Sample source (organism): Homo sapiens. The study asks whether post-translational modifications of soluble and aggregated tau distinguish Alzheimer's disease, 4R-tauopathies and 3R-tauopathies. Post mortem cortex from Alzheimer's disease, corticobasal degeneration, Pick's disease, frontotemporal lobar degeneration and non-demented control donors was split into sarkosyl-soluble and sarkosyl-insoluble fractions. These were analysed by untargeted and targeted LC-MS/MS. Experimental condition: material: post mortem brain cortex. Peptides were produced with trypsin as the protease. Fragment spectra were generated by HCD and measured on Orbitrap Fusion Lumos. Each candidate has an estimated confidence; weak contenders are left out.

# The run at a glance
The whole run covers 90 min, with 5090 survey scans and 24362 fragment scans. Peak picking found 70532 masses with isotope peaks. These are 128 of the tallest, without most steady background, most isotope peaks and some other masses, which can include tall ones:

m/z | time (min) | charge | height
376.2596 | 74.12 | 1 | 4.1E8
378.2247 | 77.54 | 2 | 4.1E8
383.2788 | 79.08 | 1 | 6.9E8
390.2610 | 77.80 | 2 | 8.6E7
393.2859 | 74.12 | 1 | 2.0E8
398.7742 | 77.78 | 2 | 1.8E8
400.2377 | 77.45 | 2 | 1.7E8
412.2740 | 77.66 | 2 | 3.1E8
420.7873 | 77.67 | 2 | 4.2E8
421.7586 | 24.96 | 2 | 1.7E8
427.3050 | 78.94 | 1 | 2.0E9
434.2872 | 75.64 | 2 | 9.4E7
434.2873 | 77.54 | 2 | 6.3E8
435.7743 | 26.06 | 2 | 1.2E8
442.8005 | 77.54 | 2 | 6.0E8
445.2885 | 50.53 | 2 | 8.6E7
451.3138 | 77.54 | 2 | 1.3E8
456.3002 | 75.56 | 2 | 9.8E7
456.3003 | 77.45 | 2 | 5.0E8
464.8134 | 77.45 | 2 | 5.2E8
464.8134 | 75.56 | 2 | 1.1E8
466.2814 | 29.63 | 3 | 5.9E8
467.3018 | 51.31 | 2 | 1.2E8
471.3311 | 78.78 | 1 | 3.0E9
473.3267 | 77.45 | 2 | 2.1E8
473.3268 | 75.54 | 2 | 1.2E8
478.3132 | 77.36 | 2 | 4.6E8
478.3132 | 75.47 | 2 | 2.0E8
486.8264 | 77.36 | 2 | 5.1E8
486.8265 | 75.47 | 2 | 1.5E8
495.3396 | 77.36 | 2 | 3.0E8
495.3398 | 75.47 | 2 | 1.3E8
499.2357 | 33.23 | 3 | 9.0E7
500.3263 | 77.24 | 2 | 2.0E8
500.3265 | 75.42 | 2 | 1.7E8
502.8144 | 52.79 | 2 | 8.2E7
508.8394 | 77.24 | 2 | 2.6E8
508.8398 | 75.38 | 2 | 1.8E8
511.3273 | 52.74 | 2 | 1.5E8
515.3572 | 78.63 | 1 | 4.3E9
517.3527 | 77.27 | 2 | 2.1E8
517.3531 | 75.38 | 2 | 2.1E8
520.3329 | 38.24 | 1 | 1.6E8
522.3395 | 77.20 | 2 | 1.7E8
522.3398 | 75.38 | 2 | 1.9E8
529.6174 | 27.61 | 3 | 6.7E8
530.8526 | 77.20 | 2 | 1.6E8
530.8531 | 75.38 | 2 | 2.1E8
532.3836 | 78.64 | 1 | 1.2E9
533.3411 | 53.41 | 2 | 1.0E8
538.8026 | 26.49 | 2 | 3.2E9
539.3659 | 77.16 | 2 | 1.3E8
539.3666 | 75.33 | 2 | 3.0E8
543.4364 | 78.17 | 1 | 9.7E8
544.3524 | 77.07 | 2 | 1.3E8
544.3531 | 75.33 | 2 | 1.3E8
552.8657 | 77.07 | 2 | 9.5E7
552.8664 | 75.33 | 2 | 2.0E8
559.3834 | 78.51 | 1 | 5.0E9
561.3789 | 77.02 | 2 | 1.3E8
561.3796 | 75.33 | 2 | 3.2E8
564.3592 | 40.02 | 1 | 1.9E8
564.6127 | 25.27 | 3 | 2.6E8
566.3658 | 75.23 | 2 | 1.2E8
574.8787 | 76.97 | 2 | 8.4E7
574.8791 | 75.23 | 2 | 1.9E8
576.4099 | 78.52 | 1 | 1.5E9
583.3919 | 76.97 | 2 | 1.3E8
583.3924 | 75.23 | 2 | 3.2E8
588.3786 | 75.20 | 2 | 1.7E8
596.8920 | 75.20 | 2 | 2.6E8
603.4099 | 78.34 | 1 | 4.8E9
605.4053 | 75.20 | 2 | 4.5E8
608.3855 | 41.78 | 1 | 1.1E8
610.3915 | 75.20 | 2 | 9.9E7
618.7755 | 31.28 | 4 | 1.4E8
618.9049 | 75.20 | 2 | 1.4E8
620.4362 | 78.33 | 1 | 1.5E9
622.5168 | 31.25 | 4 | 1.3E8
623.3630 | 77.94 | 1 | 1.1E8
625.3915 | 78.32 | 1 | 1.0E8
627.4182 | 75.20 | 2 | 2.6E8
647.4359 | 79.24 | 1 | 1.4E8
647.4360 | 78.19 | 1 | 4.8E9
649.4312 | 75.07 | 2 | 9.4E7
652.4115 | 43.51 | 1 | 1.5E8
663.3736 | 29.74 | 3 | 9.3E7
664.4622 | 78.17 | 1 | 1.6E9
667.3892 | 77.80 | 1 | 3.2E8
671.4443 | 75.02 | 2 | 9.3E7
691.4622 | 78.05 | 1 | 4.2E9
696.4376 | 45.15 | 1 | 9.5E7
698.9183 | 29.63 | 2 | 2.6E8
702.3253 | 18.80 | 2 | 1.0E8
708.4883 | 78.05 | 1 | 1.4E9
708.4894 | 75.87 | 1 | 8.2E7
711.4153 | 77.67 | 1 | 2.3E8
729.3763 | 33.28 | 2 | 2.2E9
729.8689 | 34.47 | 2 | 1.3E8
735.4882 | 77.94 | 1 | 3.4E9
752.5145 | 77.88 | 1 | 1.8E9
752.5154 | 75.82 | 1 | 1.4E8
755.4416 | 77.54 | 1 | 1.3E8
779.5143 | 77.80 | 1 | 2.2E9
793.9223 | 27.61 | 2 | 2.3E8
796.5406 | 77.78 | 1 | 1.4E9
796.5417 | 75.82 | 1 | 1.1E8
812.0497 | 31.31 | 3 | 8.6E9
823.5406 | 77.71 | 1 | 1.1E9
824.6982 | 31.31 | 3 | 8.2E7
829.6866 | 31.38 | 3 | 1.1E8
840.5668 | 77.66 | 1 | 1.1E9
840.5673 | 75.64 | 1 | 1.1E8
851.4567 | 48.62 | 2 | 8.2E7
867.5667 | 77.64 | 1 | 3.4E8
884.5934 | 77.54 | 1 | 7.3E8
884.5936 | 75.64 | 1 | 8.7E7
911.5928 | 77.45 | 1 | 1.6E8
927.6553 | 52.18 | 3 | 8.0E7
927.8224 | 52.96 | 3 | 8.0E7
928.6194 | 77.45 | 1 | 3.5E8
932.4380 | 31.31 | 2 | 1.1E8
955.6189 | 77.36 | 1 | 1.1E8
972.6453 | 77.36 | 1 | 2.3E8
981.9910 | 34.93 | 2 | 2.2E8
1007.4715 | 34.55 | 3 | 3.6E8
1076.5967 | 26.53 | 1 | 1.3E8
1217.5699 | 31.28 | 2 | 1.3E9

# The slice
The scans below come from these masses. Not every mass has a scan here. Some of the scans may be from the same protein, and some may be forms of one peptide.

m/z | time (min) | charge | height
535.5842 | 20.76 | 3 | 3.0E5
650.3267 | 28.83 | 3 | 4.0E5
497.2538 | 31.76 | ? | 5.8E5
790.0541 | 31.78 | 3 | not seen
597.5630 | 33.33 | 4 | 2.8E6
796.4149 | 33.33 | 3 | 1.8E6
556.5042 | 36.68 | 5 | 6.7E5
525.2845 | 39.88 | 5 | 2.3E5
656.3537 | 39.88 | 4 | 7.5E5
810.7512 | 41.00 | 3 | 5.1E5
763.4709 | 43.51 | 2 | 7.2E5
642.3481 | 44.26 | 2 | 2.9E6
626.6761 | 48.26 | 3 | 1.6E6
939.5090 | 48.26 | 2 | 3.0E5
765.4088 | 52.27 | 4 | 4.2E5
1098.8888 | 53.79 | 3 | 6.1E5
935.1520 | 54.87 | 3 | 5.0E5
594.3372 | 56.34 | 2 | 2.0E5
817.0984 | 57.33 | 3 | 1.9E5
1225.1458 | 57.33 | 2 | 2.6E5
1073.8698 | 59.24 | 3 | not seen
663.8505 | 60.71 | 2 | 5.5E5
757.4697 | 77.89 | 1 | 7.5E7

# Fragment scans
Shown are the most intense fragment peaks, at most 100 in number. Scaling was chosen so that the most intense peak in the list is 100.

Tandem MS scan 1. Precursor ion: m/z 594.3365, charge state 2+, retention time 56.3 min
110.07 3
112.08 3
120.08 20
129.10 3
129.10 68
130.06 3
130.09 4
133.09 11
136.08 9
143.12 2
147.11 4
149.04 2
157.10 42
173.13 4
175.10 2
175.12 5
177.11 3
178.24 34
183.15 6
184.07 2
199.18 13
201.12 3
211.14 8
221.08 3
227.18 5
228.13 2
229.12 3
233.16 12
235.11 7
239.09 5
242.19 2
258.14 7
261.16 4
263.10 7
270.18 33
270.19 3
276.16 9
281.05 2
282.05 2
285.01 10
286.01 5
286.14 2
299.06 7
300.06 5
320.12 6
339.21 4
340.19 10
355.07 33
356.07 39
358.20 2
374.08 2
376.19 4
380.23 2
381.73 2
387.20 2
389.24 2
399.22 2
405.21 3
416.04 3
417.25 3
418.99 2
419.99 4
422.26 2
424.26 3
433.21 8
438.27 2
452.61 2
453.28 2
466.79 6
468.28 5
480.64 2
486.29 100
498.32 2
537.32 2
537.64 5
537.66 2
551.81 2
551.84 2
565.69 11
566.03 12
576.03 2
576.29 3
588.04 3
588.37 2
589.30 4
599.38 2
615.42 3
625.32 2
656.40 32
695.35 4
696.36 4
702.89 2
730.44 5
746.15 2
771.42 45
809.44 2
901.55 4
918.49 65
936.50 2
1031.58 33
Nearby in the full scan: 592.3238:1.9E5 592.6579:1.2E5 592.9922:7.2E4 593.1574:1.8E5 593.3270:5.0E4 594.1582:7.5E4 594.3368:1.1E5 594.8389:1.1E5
Ions assigned: 486.29 = y4+, 129.10 = a1+, 918.49 = y8+, 771.42 = y7+, 157.10 = b1+, 270.18 = b2+, 1031.58 = y9+, 656.40 = y6+, 120.08 = immonium F, 233.16 = int(LF-CO), 340.19 = int(PLE), 276.16 = y2+, 433.21 = int(LFDG), 211.14 = int(IP), 235.11 = int(FD-CO), 263.10 = int(FD), 258.14 = y2-H2O+, 183.15 = int(IP-CO), 320.12 = int(FDG), 468.28 = y4-H2O+, 147.11 = y1+, 376.19 = int(LFD), 261.16 = int(LF), 589.30 = b5+, 130.09 = y1-NH3+, 417.25 = b3+, 389.24 = y3+, 242.19 = a2+, 599.38 = y5+, 286.14 = int(DGI)
Call: (+43.01)-ILFDGIPLEK - 90%
Protein: Methylmalonyl-CoA mutase, mitochondrial (MMUT, P22033)

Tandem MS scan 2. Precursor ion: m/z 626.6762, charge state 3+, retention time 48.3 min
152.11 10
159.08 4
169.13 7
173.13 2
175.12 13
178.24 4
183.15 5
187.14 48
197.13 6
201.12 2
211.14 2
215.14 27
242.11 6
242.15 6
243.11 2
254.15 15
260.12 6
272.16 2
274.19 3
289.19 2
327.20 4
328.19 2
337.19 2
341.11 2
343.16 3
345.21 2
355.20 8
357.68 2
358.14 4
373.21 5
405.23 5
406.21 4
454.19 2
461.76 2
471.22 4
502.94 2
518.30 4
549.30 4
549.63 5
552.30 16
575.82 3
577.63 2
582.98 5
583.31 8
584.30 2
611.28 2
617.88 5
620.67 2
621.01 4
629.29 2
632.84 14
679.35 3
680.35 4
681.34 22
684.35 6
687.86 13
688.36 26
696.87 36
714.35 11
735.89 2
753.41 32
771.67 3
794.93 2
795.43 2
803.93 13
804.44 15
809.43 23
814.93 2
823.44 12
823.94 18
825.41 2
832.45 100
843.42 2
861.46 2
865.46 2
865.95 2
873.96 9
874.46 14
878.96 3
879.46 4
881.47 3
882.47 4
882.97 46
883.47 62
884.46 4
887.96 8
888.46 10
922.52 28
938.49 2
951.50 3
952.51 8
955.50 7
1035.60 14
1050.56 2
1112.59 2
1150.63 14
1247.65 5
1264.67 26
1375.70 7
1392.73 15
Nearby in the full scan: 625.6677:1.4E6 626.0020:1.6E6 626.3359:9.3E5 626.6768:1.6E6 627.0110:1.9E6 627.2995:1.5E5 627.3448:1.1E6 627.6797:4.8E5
Ions assigned: 832.45 = y14++, 883.47 = y15++ iso1, 187.14 = a2+, 882.97 = y15++, 696.87 = y11++, 753.41 = y12++, 922.52 = y7+, 215.14 = b2+, 688.36 = y11-NH3++, 1264.67 = y10+, 809.43 = y6+, 681.34 = y5+, 823.94 = y14-NH3++, 552.30 = y4+, 254.15 = b3-H2O+, 804.44 = y13++ iso1, 1392.73 = y11+, 632.84 = y10++, 1035.60 = y8+, 1150.63 = y9+, 874.46 = y15-NH3++, 687.86 = y11-H2O++, 803.93 = y13++, 175.12 = y1+, 823.44 = y14-H2O++, 873.96 = y15-H2O++, 355.20 = b4-H2O+, 1375.70 = y11-NH3+, 242.15 = int(IQ), 197.13 = b2-H2O+, 260.12 = int(TGT), 242.11 = int(TGT-H2O), 405.23 = y3+, 373.21 = b4+, 1247.65 = y10-NH3+, 159.08 = int(TG), 621.01 = p-NH3+++, 471.22 = int(IQND), 358.14 = int(QND), 518.30 = y8++, 274.19 = y2+, 575.82 = y9++, 343.16 = int(NDI), 825.41 = b8-H2O+, 795.43 = y13-H2O++ iso1, 461.76 = y7++, 620.67 = p-H2O+++, 794.93 = y13-H2O++, 345.21 = a4+, 843.42 = b8+, 272.16 = b3+, 243.11 = int(QN), 938.49 = b9-H2O+
Call: LTGTIQNDILKEFMVR - 99%
Protein: Methylmalonyl-CoA mutase, mitochondrial (MMUT, P22033)

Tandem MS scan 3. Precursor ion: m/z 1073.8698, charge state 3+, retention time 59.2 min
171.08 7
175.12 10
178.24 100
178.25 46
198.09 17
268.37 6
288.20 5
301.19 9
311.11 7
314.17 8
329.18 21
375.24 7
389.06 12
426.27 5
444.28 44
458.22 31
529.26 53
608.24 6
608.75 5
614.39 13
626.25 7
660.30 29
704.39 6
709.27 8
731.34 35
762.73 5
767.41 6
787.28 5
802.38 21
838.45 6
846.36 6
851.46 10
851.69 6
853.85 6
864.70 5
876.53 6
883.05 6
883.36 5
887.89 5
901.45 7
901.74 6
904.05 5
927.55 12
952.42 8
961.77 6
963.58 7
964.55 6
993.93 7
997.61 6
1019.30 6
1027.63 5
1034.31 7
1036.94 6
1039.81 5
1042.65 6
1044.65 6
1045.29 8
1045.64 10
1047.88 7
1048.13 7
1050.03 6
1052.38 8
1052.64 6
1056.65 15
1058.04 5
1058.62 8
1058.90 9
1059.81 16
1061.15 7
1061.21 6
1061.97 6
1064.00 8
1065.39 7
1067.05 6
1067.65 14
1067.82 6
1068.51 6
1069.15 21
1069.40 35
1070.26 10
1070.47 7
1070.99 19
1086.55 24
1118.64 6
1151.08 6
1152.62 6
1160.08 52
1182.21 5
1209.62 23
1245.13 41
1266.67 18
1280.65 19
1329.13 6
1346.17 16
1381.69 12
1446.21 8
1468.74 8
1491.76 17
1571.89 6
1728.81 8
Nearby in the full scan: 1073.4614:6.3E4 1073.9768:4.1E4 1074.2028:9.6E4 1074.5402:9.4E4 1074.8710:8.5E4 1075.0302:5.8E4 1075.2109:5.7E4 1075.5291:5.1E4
Ions assigned: 529.26 = b5+, 1160.08 = y22++, 444.28 = y4+, 1245.13 = y24++, 731.34 = b7+, 458.22 = b4+, 660.30 = b6+, 1086.55 = y21++, 1209.62 = y23++, 802.38 = b8+, 329.18 = b3+, 1280.65 = y25++, 198.09 = b2-H2O+, 1491.76 = y14+, 1346.17 = y26++, 614.39 = y6+, 1381.69 = y27++, 927.55 = y9+, 301.19 = a3+, 1446.21 = y28++, 314.17 = int(AIE), 901.45 = b9+, 1151.08 = y22-H2O++, 1058.04 = y20++, 426.27 = y4-H2O+
Call: (+43.01)-TAIEAMAAVFGGTQSLHTNSFDEALGLPTVK - 40%
Protein: Methylmalonyl-CoA mutase, mitochondrial (MMUT, P22033), if the peptide is right

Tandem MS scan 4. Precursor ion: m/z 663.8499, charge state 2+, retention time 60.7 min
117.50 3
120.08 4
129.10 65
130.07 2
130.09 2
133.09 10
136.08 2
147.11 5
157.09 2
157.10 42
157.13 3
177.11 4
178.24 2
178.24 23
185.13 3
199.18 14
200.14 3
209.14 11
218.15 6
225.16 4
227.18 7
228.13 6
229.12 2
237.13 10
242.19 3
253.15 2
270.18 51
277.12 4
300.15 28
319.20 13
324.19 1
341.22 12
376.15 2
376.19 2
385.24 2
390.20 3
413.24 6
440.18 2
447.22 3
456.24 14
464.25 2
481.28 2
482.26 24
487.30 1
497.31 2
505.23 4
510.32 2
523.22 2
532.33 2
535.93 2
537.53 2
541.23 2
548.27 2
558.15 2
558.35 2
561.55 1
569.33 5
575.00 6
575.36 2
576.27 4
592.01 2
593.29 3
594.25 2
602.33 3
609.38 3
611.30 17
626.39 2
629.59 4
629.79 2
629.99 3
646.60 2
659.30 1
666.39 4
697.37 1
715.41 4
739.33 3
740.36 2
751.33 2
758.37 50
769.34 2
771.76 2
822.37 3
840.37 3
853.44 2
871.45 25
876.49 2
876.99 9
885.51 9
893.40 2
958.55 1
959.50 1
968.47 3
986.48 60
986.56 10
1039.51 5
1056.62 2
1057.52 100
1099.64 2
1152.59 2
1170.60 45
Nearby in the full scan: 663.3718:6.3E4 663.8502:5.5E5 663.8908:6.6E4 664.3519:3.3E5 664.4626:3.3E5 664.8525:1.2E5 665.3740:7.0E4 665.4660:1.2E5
Ions assigned: 1057.52 = y9+, 129.10 = a1+, 986.48 = y8+, 270.18 = b2+, 758.37 = y6+, 1170.60 = y10+, 157.10 = b1+, 300.15 = int(IAD), 871.45 = y7+, 482.26 = y4+, 611.30 = y5+, 456.24 = b4+, 319.20 = y3+, 341.22 = b3+, 413.24 = int(IADI), 218.15 = y2+, 569.33 = b5+, 147.11 = y1+, 1039.51 = y9-H2O+, 120.08 = immonium F, 277.12 = int(FE), 505.23 = int(DIFE), 157.13 = int(IA-CO), 185.13 = int(IA), 242.19 = a2+, 593.29 = y5-H2O+, 968.47 = y8-H2O+, 447.22 = int(ADIF), 200.14 = y2-H2O+, 390.20 = int(IFE), 440.18 = int(FEY), 541.23 = int(FEYT), 130.09 = y1-NH3+, 229.12 = int(DI), 136.08 = immonium Y, 740.36 = y6-H2O+, 376.19 = int(DIF), 1152.59 = y10-H2O+, 464.25 = y4-H2O+, 853.44 = y7-H2O+
Call: (+43.01)-IIADIFEYTAK - 85%
Protein: Methylmalonyl-CoA mutase, mitochondrial (MMUT, P22033)

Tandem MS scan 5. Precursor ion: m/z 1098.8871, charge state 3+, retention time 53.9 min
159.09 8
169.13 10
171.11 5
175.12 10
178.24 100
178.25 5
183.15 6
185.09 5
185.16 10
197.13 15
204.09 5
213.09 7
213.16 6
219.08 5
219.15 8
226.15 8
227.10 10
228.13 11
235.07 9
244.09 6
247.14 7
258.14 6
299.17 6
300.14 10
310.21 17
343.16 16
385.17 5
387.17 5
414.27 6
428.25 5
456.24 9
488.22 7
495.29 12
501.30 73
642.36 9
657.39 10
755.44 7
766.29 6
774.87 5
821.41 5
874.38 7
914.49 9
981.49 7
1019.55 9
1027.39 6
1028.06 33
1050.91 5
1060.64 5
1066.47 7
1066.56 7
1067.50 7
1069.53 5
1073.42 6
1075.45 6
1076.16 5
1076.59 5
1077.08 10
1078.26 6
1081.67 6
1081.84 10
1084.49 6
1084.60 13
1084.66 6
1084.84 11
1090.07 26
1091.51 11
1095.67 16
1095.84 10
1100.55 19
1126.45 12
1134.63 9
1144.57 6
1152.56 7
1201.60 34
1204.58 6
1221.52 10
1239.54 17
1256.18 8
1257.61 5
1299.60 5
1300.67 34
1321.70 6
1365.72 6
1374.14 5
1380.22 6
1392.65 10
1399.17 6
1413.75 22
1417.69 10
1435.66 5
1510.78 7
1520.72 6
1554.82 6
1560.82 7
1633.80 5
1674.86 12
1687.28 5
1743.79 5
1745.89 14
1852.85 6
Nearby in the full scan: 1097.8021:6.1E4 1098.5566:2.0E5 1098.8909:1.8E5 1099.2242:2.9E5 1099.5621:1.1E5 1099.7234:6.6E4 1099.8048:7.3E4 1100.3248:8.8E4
Ions assigned: 501.30 = y4+, 1300.67 = y12+, 1201.60 = y11+, 1028.06 = y19++, 1413.75 = y13+, 1100.55 = y10+, 1239.54 = b12+, 310.21 = int(VIP), 343.16 = int(N(+0.98)GAV), 1745.89 = y16+, 1084.60 = y20++, 1674.86 = y15+, 1126.45 = b11+, 495.29 = int(PVLAN), 228.13 = int(GAV), 657.39 = y6+, 1221.52 = b12-H2O+, 300.14 = b3-H2O+, 914.49 = y8+, 642.36 = int(PVLANF), 1560.82 = y14+, 488.22 = b5-CH4SO+, 299.17 = int(LAN), 766.29 = b7-H2O+, 1027.39 = b10+, 244.09 = int(N(+0.98)GA), 258.14 = y2-H2O+, 1435.66 = b14+, 387.17 = b4-H2O+, 219.08 = b2+
Call: MSVSM(+15.99)TMN(+0.98)GAVIPVLANFIVTGEEQGVPKEK with an M+1 precursor - 90%
Protein: Methylmalonyl-CoA mutase, mitochondrial (MMUT, P22033)

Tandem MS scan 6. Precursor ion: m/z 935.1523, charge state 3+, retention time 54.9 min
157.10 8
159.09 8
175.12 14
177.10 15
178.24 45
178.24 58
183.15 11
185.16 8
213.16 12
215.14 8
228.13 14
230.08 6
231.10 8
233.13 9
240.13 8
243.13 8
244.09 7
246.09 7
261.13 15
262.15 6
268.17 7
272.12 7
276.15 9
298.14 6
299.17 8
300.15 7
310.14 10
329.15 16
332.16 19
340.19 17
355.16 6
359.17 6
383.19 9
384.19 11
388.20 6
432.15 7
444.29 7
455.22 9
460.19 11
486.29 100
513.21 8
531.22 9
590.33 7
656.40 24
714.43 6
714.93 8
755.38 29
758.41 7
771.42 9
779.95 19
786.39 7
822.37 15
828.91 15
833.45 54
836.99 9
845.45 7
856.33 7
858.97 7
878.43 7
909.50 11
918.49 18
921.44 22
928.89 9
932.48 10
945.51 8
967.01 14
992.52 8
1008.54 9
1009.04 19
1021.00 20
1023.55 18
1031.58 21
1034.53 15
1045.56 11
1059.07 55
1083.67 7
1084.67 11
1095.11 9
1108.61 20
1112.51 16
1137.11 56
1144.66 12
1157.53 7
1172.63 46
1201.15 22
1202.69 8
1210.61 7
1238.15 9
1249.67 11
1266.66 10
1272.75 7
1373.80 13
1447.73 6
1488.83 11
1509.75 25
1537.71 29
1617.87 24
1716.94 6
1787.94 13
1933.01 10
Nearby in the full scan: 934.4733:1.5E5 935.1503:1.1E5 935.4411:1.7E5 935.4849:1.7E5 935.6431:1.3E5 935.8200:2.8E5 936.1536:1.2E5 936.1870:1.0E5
Compared with scan 1, the neutral mass is about 1615.78 Da heavier. Recurring here: scan 1's y2+, y4+, y6+, y7+, y8+ and y9+.
Ions assigned: 486.29 = y4+, 1137.11 = y21++, 1059.07 = y19++, 1172.63 = y22++, 656.40 = y6+, 1617.87 = y14+, 1031.58 = y9+, 1108.61 = y20++, 1023.55 = y18++, 918.49 = y8+, 340.19 = int(PLE), 329.15 = b4+, 967.01 = y17++, 228.13 = int(AGV), 1373.80 = y12+, 1144.66 = y10+, 460.19 = b5+, 909.50 = y16++, 1488.83 = y13+, 1933.01 = y17+, 1266.66 = y24++, 1238.15 = y23++, 276.15 = y2+, 771.42 = y7+, 383.19 = int(DGIP), 531.22 = b6+, 513.21 = b6-H2O+, 299.17 = int(AGVA), 1272.75 = y11+, 858.97 = y15++, 268.17 = int(GIP), 878.43 = b18-NH3++, 272.12 = b3+, 300.15 = int(AID), 1716.94 = y15+, 359.17 = int(VGMA)
Call: GDVGMAGVAIDTVEDTKILFDGIPLEK - 99%
Protein: Methylmalonyl-CoA mutase, mitochondrial (MMUT, P22033)

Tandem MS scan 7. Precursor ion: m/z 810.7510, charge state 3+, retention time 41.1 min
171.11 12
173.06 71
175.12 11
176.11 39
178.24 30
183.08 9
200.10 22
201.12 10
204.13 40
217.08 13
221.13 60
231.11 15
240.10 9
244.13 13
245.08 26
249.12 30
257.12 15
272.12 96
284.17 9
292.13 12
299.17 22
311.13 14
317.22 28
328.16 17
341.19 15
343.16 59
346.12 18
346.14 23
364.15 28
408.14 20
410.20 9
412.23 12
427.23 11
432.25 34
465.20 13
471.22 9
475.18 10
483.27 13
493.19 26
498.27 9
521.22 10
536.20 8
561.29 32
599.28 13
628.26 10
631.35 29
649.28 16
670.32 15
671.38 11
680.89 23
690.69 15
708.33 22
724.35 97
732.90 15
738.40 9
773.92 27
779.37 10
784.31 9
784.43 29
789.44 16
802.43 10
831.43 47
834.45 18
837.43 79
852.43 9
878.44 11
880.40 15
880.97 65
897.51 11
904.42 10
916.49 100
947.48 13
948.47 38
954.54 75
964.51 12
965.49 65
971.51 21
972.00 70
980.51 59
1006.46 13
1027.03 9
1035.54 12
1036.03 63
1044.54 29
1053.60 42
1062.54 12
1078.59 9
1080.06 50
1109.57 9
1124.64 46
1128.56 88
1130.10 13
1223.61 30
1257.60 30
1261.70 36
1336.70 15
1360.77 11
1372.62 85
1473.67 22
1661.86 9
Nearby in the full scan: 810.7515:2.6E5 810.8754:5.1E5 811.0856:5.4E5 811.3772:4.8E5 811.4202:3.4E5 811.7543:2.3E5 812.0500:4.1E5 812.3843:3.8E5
Ions assigned: 916.49 = y19++, 272.12 = b2+, 954.54 = y10+, 173.06 = b1+, 972.00 = y20-NH3++, 880.97 = y18++, 965.49 = b19-H2O++, 1036.03 = y21-NH3++, 980.51 = y20++, 343.16 = b3+, 1080.06 = y22++, 831.43 = y17++, 1124.64 = y12+, 1053.60 = y11+, 1261.70 = y13+, 631.35 = y13++, 784.43 = y8+, 1044.54 = y21++, 773.92 = y16++, 680.89 = y14++, 200.10 = int(AQ), 299.17 = int(VAQ), 971.51 = y20-H2O++, 328.16 = int(AQQ), 670.32 = b6+, 257.12 = int(QQ), 341.19 = y3+, 244.13 = a2+, 599.28 = b5+, 483.27 = y5+, 412.23 = y4+, 1035.54 = y21-H2O++, 171.11 = int(VA), 427.23 = int(VAQQ), 897.51 = y9+, 1360.77 = y14+, 201.12 = int(IS), 471.22 = b4+, 1661.86 = y17+, 284.17 = y2+, 738.40 = y15++
Call: (+43.01)-EVAQQAVDADVHAVGISTLAAGHK - 90%
Protein: Methylmalonyl-CoA mutase, mitochondrial (MMUT, P22033)

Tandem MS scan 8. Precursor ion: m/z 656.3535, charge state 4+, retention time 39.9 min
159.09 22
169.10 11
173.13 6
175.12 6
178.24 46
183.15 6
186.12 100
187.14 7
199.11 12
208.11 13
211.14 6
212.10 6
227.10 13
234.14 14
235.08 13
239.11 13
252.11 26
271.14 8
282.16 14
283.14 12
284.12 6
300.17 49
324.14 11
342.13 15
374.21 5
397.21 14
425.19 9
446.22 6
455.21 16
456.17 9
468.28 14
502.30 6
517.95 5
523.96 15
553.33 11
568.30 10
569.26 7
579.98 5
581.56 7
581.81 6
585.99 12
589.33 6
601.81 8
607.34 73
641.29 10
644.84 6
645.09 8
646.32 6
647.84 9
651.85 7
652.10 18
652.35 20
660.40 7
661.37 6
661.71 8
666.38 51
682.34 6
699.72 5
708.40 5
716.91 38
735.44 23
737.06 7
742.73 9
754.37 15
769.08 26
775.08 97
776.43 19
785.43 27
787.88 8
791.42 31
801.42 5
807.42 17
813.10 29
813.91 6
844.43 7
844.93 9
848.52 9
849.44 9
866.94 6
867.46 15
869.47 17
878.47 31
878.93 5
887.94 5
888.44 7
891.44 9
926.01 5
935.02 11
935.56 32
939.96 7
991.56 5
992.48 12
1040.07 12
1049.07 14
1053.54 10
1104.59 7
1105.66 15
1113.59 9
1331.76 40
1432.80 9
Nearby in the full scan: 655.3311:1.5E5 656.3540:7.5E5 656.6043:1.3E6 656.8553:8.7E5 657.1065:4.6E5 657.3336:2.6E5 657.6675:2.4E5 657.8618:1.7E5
Ions assigned: 186.12 = b2+, 775.08 = y20+++, 607.34 = y5+, 666.38 = y12++, 300.17 = b3+, 1331.76 = y12+, 716.91 = y13++, 935.56 = y8+, 878.47 = y15++, 813.10 = y21+++, 785.43 = y14++, 735.44 = y6+, 159.09 = immonium W, 652.35 = p-NH3++++ iso1, 776.43 = y14-H2O++, 652.10 = p-NH3++++, 869.47 = y15-H2O++, 455.21 = int(PEDL), 754.37 = b7+, 523.96 = y14+++, 1105.66 = y10+, 342.13 = int(PED), 867.46 = b8+, 282.16 = b3-H2O+, 397.21 = y3+, 1049.07 = y18++, 234.14 = y2+, 468.28 = y8++, 227.10 = int(PE), 239.11 = int(HT), 199.11 = y3++, 283.14 = b3-NH3+, 585.99 = y15+++, 1040.07 = y18-H2O++, 324.14 = int(WH), 169.10 = b2-NH3+, 935.02 = y16++, 553.33 = y10++, 568.30 = int(PEDLI), 641.29 = b6+, 1053.54 = b9+, 456.17 = int(NPED), 848.52 = y7+, 1113.59 = b20++, 742.73 = b20+++, 425.19 = int(WHT), 1432.80 = y13+, 844.93 = b15++ iso1, 787.88 = b14++, 661.71 = y17+++ iso1, 581.56 = y20++++, 651.85 = p-H2O++++, 1104.59 = b20-H2O++, 844.43 = b15++, 888.44 = b16++ iso1, 589.33 = y5-H2O+, 581.81 = y20++++ iso1, 183.15 = int(PL-CO), 212.10 = int(NP), 502.30 = int(KPLY), 646.32 = b11++, 211.14 = int(PL), 661.37 = y17+++, 284.12 = int(PEG), 926.01 = y16-H2O++, 878.93 = b16-H2O++, 699.72 = y18+++, 991.56 = y17++, 887.94 = b16++, 374.21 = int(PLY)
Call: GKNPEDLIWHTPEGISIKPLYSK - 99%
Protein: Methylmalonyl-CoA mutase, mitochondrial (MMUT, P22033)

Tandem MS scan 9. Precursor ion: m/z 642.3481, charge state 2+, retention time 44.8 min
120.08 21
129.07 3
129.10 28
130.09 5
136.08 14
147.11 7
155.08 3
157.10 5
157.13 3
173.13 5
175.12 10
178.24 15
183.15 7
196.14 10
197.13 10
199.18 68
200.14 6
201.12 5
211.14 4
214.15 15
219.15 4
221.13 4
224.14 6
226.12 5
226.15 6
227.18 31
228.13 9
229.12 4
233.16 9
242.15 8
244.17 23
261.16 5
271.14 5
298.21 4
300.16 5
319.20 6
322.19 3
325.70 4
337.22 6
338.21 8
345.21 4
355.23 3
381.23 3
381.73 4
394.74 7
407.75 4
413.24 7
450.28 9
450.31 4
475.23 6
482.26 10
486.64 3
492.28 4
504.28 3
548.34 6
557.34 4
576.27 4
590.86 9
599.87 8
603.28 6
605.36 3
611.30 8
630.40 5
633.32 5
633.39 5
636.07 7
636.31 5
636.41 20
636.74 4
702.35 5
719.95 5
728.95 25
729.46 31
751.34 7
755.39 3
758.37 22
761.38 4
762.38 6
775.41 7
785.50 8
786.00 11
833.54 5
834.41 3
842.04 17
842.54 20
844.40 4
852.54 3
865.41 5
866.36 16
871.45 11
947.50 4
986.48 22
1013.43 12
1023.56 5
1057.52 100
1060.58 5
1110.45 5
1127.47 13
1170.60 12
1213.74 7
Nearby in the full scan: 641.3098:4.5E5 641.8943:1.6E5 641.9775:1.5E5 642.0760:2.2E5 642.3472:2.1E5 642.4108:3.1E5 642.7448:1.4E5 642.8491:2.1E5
Relative to scan 4, this peptide measures about 43.00 Da lighter. Shared peaks include that scan's y3+, y4+, y5+, y6+, y7+, y8+, y9+ and y10+. Shifted by that mass: that scan's b2+ to 227.18, b3+ to 298.21, b4+ to 413.24.
Ions assigned: 1057.52 = y9+, 199.18 = a2+, 227.18 = b2+, 129.10 = y1-H2O+, 986.48 = y8+, 758.37 = y6+, 120.08 = immonium F, 136.08 = immonium Y, 1170.60 = y10+, 871.45 = y7+, 482.26 = y4+, 611.30 = y5+, 147.11 = y1+, 413.24 = b4+, 200.14 = y2-H2O+, 319.20 = y3+, 201.12 = y2-NH3+, 300.16 = int(IAD), 130.09 = y1-NH3+, 298.21 = b3+
Call: IIADIFEYTAK - 99%
Protein: Methylmalonyl-CoA mutase, mitochondrial (MMUT, P22033)

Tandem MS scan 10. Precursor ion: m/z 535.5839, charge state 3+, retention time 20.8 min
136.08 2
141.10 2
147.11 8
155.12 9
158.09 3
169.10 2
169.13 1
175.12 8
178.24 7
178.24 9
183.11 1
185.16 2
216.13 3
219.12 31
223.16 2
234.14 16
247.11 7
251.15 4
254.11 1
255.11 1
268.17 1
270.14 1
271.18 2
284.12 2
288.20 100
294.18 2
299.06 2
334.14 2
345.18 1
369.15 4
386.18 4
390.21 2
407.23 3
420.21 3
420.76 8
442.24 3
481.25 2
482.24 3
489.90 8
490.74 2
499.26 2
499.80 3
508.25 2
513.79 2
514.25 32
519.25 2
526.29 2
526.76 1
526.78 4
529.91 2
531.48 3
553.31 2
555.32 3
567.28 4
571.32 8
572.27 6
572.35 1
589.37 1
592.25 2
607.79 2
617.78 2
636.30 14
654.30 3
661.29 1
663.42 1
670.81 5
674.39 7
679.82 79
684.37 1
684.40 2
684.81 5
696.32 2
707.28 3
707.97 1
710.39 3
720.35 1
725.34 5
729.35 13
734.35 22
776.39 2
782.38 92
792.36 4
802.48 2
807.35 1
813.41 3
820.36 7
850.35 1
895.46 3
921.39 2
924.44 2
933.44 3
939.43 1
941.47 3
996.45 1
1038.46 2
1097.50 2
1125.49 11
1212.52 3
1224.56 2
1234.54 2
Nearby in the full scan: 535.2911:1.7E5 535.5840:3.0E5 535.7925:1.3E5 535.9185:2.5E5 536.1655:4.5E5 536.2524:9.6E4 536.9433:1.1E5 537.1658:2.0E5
Ions assigned: 679.82 = y12++, 514.25 = p-CH4SO+++, 219.12 = a2+, 234.14 = y2+, 636.30 = y11++, 729.35 = y13++, 147.11 = y1+, 247.11 = b2+, 572.27 = y9++, 670.81 = y12-H2O++, 567.28 = y5+, 216.13 = y2-H2O+, 420.21 = y4+, 1038.46 = b9+, 334.14 = b3+, 607.79 = y10++, 136.08 = immonium Y, 490.74 = y8++, 529.91 = p-NH3+++, 696.32 = y6+, 720.35 = y13-H2O++, 270.14 = b3-CH4SO+, 807.35 = y7-NH3+, 183.11 = b2-CH4SO+, 345.18 = y3-H2O+
Call: M(+15.99)VSGAYRQEFGESK - 99%
Protein: Methylmalonyl-CoA mutase, mitochondrial (MMUT, P22033)

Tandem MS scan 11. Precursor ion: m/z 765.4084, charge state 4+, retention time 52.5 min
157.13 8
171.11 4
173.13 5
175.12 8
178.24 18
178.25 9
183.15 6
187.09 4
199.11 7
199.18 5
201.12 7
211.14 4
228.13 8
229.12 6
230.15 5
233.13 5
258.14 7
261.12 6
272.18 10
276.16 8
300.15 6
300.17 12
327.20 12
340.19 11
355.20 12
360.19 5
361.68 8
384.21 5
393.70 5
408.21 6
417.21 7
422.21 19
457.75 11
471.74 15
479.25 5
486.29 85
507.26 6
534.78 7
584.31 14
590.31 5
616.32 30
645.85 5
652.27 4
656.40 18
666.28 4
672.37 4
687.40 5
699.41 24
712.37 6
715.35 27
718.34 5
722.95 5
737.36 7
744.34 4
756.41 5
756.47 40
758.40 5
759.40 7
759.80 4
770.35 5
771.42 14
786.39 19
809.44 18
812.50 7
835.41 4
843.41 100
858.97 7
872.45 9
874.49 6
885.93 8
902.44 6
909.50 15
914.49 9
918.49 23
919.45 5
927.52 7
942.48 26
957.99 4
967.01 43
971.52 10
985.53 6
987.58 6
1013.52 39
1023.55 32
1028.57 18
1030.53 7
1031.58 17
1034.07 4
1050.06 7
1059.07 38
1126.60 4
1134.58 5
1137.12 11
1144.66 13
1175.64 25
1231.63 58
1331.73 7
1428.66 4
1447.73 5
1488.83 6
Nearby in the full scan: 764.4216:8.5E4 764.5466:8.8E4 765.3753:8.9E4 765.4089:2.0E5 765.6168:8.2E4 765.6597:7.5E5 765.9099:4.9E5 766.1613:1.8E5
Compared with scan 6, the neutral mass is about 255.17 Da heavier. The peaks in common include scan 6's y10+, y13+, y15++, y16++, y17++, y18++, y19++ and y21++. Shifted by that mass: scan 6's b4+ to 584.31 (b6+ here), b5+ to 715.35 (b7+ here), b6+ to 786.39 (b8+ here).
Ions assigned: 843.41 = b9+, 486.29 = y4+, 967.01 = y17++, 1013.52 = b11+, 1059.07 = y19++, 1023.55 = y18++, 715.35 = b7+, 942.48 = b10+, 918.49 = y8+, 786.39 = b8+, 422.21 = b9++, 656.40 = y6+, 809.44 = y14++, 1031.58 = y9+, 471.74 = b10++, 909.50 = y16++, 584.31 = b6+, 771.42 = y7+, 1144.66 = y10+, 1137.12 = y21++, 340.19 = int(PLE), 914.49 = a10+, 228.13 = int(AGV), 276.16 = y2+, 201.12 = int(TV), 258.14 = y2-H2O+, 858.97 = y15++, 1050.06 = y19-H2O++, 712.37 = b15-H2O++, 507.26 = b11++, 985.53 = a11+, 300.15 = int(AID), 229.12 = int(ID), 1488.83 = y13+, 183.15 = int(IP-CO), 758.40 = a8+, 230.15 = int(TK), 173.13 = int(TV-CO), 687.40 = y12++, 393.70 = b8++, 1126.60 = b12+, 211.14 = int(IP), 171.11 = int(VA)
Call: VRGDVGMAGVAIDTVEDTKILFDGIPLEK - 99%
Protein: Methylmalonyl-CoA mutase, mitochondrial (MMUT, P22033)
Another precursor seems to contribute: IWPYVYTLFSNK (2+), giving 300.17 = b2+, 872.45 = y7+, 971.52 = y8+, 1134.58 = y9+, 1231.63 = y10+

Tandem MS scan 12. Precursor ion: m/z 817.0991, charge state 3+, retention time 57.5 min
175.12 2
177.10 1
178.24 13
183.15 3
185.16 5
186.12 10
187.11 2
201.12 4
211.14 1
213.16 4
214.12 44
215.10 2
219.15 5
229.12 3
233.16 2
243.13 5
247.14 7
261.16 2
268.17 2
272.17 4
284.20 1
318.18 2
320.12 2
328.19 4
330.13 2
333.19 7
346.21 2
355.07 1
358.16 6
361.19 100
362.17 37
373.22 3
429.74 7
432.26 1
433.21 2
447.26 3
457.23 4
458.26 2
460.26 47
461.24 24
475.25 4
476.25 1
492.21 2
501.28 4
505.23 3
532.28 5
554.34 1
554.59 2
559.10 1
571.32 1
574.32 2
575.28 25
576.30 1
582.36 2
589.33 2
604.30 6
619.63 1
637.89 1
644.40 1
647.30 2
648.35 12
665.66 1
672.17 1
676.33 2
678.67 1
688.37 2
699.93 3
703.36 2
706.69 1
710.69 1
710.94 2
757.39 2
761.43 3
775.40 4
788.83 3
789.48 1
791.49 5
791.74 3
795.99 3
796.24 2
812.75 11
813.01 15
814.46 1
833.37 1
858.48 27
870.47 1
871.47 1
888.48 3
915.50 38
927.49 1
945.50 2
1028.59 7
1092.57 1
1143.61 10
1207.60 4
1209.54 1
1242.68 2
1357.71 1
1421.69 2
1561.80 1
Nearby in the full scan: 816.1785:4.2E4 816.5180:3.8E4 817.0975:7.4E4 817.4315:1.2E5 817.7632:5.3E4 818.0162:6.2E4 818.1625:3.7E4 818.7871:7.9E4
Ions assigned: 915.50 = y8+, 362.17 = int(FDV), 858.48 = y7+, 648.35 = y5+, 1143.61 = y10+, 1028.59 = y9+, 429.74 = y7++, 185.16 = a2+, 501.28 = y4+, 328.19 = int(VDI), 1207.60 = b12+, 213.16 = b2+, 272.17 = y2+, 775.40 = b8+, 888.48 = b9+, 761.43 = y6+, 373.22 = y3+, 320.12 = int(GFD), 458.26 = y8++, 945.50 = b10+, 433.21 = int(DLGF), 330.13 = int(DVD), 1242.68 = y11+, 318.18 = int(LGF), 1421.69 = b14+, 175.12 = y1+, 589.33 = b6+, 268.17 = int(IGP), 757.39 = b8-H2O+, 1092.57 = b11+, 571.32 = b6-H2O+, 927.49 = b10-H2O+, 284.20 = b3+, 1561.80 = y14+, 870.47 = b9-H2O+, 1357.71 = y12+
Call: VIATGFADLGFDVDIGPLFQTPR - 99%
Protein: Methylmalonyl-CoA mutase, mitochondrial (MMUT, P22033)

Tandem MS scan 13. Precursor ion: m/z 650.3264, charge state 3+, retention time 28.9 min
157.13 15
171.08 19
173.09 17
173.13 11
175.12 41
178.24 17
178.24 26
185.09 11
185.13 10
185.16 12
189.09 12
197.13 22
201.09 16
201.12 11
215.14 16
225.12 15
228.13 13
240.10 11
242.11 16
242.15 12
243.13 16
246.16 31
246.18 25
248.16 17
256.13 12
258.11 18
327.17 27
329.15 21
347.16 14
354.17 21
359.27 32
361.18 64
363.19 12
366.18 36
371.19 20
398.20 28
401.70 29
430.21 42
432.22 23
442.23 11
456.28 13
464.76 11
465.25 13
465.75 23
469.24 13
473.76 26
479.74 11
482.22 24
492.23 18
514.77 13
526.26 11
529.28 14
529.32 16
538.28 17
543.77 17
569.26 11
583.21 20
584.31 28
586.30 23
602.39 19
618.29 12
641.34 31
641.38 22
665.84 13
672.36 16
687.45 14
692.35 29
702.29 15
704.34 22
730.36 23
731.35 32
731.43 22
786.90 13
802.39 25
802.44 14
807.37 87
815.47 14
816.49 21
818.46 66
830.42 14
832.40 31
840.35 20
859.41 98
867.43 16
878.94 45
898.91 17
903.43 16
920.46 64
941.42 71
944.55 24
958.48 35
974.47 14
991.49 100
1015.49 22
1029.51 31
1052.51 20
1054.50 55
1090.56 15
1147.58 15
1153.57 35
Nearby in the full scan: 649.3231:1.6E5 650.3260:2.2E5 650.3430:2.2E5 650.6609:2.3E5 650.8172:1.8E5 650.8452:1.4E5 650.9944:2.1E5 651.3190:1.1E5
Ions assigned: 991.49 = y9+, 859.41 = b9+, 807.37 = y7+, 920.46 = y8+, 430.21 = b9++, 366.18 = b7++, 958.48 = b10+, 731.35 = b7+, 1029.51 = b11+, 401.70 = b8++, 692.35 = y6+, 584.31 = b6+, 802.39 = b8+, 329.15 = int(GDVG), 492.23 = y4+, 248.16 = y2+, 173.09 = y3-H2O++, 903.43 = y8-NH3+, 1090.56 = y10+, 1147.58 = y11+, 974.47 = y9-NH3+, 228.13 = int(AGV), 363.19 = y3+, 479.74 = b10++
Call: VRGDVGM(+15.99)AGVAIDTVEDTK - 99%
Protein: Methylmalonyl-CoA mutase, mitochondrial (MMUT, P22033)

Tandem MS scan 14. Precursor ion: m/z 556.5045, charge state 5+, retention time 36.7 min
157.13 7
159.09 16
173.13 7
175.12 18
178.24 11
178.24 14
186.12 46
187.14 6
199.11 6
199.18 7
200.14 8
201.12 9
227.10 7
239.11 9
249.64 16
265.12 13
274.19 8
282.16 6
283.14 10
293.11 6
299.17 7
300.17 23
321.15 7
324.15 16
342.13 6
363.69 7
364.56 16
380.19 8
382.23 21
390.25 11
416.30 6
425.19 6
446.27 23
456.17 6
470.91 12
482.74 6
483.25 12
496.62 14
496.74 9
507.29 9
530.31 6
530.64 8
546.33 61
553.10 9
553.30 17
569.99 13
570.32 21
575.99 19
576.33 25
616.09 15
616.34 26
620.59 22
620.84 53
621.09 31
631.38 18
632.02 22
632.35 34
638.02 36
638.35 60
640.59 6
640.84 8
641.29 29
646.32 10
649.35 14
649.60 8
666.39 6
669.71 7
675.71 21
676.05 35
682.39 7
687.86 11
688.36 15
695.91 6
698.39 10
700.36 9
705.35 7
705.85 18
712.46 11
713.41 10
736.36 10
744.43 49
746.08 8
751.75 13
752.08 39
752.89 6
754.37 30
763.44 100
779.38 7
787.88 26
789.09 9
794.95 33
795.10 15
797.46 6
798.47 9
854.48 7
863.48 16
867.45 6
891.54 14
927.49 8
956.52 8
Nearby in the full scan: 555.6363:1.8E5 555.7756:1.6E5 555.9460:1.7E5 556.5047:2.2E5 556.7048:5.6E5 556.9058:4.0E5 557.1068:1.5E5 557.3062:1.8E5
Against scan 8, the neutral mass is about 156.10 Da heavier. Shared peaks include scan 8's b2+, b3+, b6+, b7+, b8+, b11++ and b14++. Shifted by that mass, divided by the ion's charge: that scan's y2+ to 390.25 (y3+ here), y3+ to 553.30 (y4+ here), y5+ to 763.44 (y6+ here), y6+ to 891.54 (y7+ here), y8++ to 546.33 (y9++ here).
Ions assigned: 763.44 = y6+, 546.33 = y9++, 638.35 = y16+++ iso1, 744.43 = y13++, 186.12 = b2+, 638.02 = y16+++, 676.05 = y17+++ iso1, 794.95 = y14++, 754.37 = b7+, 641.29 = b6+, 787.88 = b14++, 576.33 = y15+++ iso1, 446.27 = y7++, 300.17 = b3+, 675.71 = y17+++, 382.23 = y6++, 575.99 = y15+++, 175.12 = y1+, 631.38 = y11++, 553.30 = y4+, 863.48 = y15++, 159.09 = immonium W, 364.56 = y9+++, 324.15 = int(WH), 496.62 = y13+++, 891.54 = y7+, 751.75 = y19+++, 390.25 = y3+, 283.14 = b3-NH3+, 713.41 = y18+++, 736.36 = b7-H2O+, 646.32 = b11++, 201.12 = int(IS), 239.11 = int(HT), 553.10 = p-NH3^5, 530.64 = y14+++ iso1, 956.52 = y16++, 380.19 = b4-NH3+, 854.48 = y15-H2O++, 779.38 = b14-NH3++, 227.10 = int(PE), 321.15 = b6++, 173.13 = int(IS-CO), 695.91 = y12++, 282.16 = b3-H2O+, 199.11 = int(TP), 530.31 = y14+++, 456.17 = int(NPED), 666.39 = y5+, 425.19 = int(WHT), 867.45 = b8+, 342.13 = int(PED)
Call: GKNPEDLIWHTPEGISIKPLYSKR - 99%
Protein: Methylmalonyl-CoA mutase, mitochondrial (MMUT, P22033)

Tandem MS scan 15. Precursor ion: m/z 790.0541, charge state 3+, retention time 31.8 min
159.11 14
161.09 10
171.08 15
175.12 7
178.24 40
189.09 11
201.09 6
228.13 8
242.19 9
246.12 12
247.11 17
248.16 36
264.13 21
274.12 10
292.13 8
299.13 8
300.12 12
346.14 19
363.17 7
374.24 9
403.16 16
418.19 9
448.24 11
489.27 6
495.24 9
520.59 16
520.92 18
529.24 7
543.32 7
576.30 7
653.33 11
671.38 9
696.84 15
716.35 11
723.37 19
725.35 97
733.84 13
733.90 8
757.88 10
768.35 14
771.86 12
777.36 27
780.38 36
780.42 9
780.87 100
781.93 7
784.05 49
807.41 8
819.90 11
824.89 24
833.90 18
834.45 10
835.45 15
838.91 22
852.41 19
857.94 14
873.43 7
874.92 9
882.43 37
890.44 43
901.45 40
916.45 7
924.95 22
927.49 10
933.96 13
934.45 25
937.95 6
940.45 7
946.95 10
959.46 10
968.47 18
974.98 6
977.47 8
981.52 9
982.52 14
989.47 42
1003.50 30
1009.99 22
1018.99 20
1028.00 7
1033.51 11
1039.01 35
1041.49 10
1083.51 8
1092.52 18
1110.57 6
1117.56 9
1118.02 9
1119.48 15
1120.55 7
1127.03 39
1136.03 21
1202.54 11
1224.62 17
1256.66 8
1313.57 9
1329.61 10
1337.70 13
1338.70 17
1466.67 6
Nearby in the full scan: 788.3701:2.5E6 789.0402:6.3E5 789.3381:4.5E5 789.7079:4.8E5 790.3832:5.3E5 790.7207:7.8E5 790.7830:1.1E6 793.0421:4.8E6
Ions assigned: 784.05 = p-H2O+++, 901.45 = y15++, 1039.01 = y18++, 1003.50 = y17++, 264.13 = a2+, 346.14 = b3-NH3+, 403.16 = b4-NH3+, 857.94 = y14++, 757.88 = y12++, 927.49 = y7+, 274.12 = b2-H2O+, 242.19 = y2-H2O+, 780.42 = y6+, 1313.57 = b12+, 374.24 = y3+, 292.13 = b2+, 807.41 = y13++, 1256.66 = y10+, 363.17 = b3+, 940.45 = b16++, 1120.55 = y19++, 974.98 = y16++, 489.27 = y4+
Call: QYAGFSTVEESNKFYKDNIK - 99%
Protein: Methylmalonyl-CoA mutase, mitochondrial (MMUT, P22033)

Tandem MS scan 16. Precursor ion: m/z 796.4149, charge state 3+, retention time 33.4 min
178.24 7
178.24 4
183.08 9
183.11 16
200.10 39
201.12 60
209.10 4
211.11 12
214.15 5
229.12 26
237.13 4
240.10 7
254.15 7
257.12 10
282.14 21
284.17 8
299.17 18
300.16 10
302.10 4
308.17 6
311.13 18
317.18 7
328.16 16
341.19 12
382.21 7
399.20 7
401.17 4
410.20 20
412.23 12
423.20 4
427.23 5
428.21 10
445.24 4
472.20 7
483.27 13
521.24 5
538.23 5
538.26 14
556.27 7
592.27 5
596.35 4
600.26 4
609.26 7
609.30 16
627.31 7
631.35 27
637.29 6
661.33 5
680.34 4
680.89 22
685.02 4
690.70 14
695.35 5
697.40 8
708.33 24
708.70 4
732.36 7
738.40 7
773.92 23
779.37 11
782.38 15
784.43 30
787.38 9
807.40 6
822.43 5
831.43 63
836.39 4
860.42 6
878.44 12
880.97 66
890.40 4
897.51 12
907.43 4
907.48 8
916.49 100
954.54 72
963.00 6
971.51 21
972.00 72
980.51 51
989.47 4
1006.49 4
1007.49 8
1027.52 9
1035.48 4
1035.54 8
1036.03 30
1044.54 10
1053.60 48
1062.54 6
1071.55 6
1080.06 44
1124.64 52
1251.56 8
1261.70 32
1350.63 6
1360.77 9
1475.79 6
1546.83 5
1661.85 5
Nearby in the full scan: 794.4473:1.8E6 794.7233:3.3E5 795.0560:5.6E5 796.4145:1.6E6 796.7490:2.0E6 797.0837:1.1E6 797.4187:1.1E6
Against scan 7, this peptide measures about 43.01 Da lighter. Recurring here: that scan's y16++, y17+, y17++, y18++, y19++, y20++, y21++ and y22++. Moved by the same mass: scan 7's b2+ to 229.12, b3+ to 300.16, b4+ to 428.21, b5+ to 556.27, b6+ to 627.31.
Ions assigned: 916.49 = y19++, 954.54 = y10+, 972.00 = y20-NH3++, 880.97 = y18++, 831.43 = y17++, 201.12 = a2+, 1124.64 = y12+, 980.51 = y20++, 1053.60 = y11+, 1080.06 = y22++, 200.10 = int(AQ), 1261.70 = y13+, 1036.03 = y21-NH3++, 784.43 = y8+, 631.35 = y13++, 229.12 = b2+, 773.92 = y16++, 680.89 = y14++, 971.51 = y20-H2O++, 282.14 = b3-H2O+, 410.20 = b4-H2O+, 299.17 = int(VAQ), 328.16 = int(AQQ), 609.30 = b6-H2O+, 538.26 = b5-H2O+, 483.27 = y5+, 412.23 = y4+, 211.11 = b2-H2O+, 897.51 = y9+, 341.19 = y3+, 300.16 = b3+, 257.12 = int(QQ), 1044.54 = y21++, 428.21 = b4+, 1360.77 = y14+, 697.40 = y7+, 907.48 = y19-H2O++, 284.17 = y2+, 1035.54 = y21-H2O++, 738.40 = y15++, 627.31 = b6+, 556.27 = b5+, 399.20 = int(AQQA), 1071.55 = y22-NH3++, 1475.79 = y15+, 308.17 = int(VHA), 427.23 = int(VAQQ), 1661.85 = y17+, 822.43 = y17-H2O++, 1546.83 = y16+, 237.13 = int(VH), 596.35 = y6+, 302.10 = int(DAD), 209.10 = int(HA), 401.17 = int(VDAD), 423.20 = int(ADVH)
Call: EVAQQAVDADVHAVGISTLAAGHK - 99%
Protein: Methylmalonyl-CoA mutase, mitochondrial (MMUT, P22033)

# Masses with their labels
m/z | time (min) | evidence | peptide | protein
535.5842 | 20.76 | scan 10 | M(+15.99)VSGAYRQEFGESK | MMUT
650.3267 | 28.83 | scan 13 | VRGDVGM(+15.99)AGVAIDTVEDTK | MMUT
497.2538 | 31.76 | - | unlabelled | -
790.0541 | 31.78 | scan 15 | QYAGFSTVEESNKFYKDNIK | MMUT
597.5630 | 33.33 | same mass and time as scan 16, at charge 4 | EVAQQAVDADVHAVGISTLAAGHK | MMUT
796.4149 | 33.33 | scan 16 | EVAQQAVDADVHAVGISTLAAGHK | MMUT
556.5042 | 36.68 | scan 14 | GKNPEDLIWHTPEGISIKPLYSKR | MMUT
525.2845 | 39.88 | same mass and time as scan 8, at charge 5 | GKNPEDLIWHTPEGISIKPLYSK | MMUT
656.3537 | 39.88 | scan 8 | GKNPEDLIWHTPEGISIKPLYSK | MMUT
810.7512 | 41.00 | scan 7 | (+43.01)-EVAQQAVDADVHAVGISTLAAGHK | MMUT
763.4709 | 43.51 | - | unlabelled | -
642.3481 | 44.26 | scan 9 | IIADIFEYTAK | MMUT
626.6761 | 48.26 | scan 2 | LTGTIQNDILKEFMVR | MMUT
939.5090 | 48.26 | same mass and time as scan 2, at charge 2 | LTGTIQNDILKEFMVR | MMUT
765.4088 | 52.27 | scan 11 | VRGDVGMAGVAIDTVEDTKILFDGIPLEK | MMUT
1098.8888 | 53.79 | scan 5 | MSVSM(+15.99)TMN(+0.98)GAVIPVLANFIVTGEEQGVPKEK with an M+1 precursor | MMUT
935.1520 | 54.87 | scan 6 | GDVGMAGVAIDTVEDTKILFDGIPLEK | MMUT
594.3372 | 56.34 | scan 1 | (+43.01)-ILFDGIPLEK | MMUT
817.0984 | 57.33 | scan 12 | VIATGFADLGFDVDIGPLFQTPR | MMUT
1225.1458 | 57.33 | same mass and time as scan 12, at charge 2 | VIATGFADLGFDVDIGPLFQTPR | MMUT
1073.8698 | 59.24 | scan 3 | (+43.01)-TAIEAMAAVFGGTQSLHTNSFDEALGLPTVK (only a guess) | MMUT, if the peptide is right
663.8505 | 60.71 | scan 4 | (+43.01)-IIADIFEYTAK | MMUT
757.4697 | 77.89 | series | probably an ethoxylated polymer, in a series with steps of C2H4O | -

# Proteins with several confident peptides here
- Scans 1, 2, 4, 5, 6, 7, 8, 9, 10, 11, 12, 13, 14, 15 and 16: 13 peptides of Methylmalonyl-CoA mutase, mitochondrial (MMUT, P22033). These scans cover residues 53-76, 109-128, 153-228, 241-251, 582-595 and 633-679 of its 750 residues. Scan 3 may belong here too.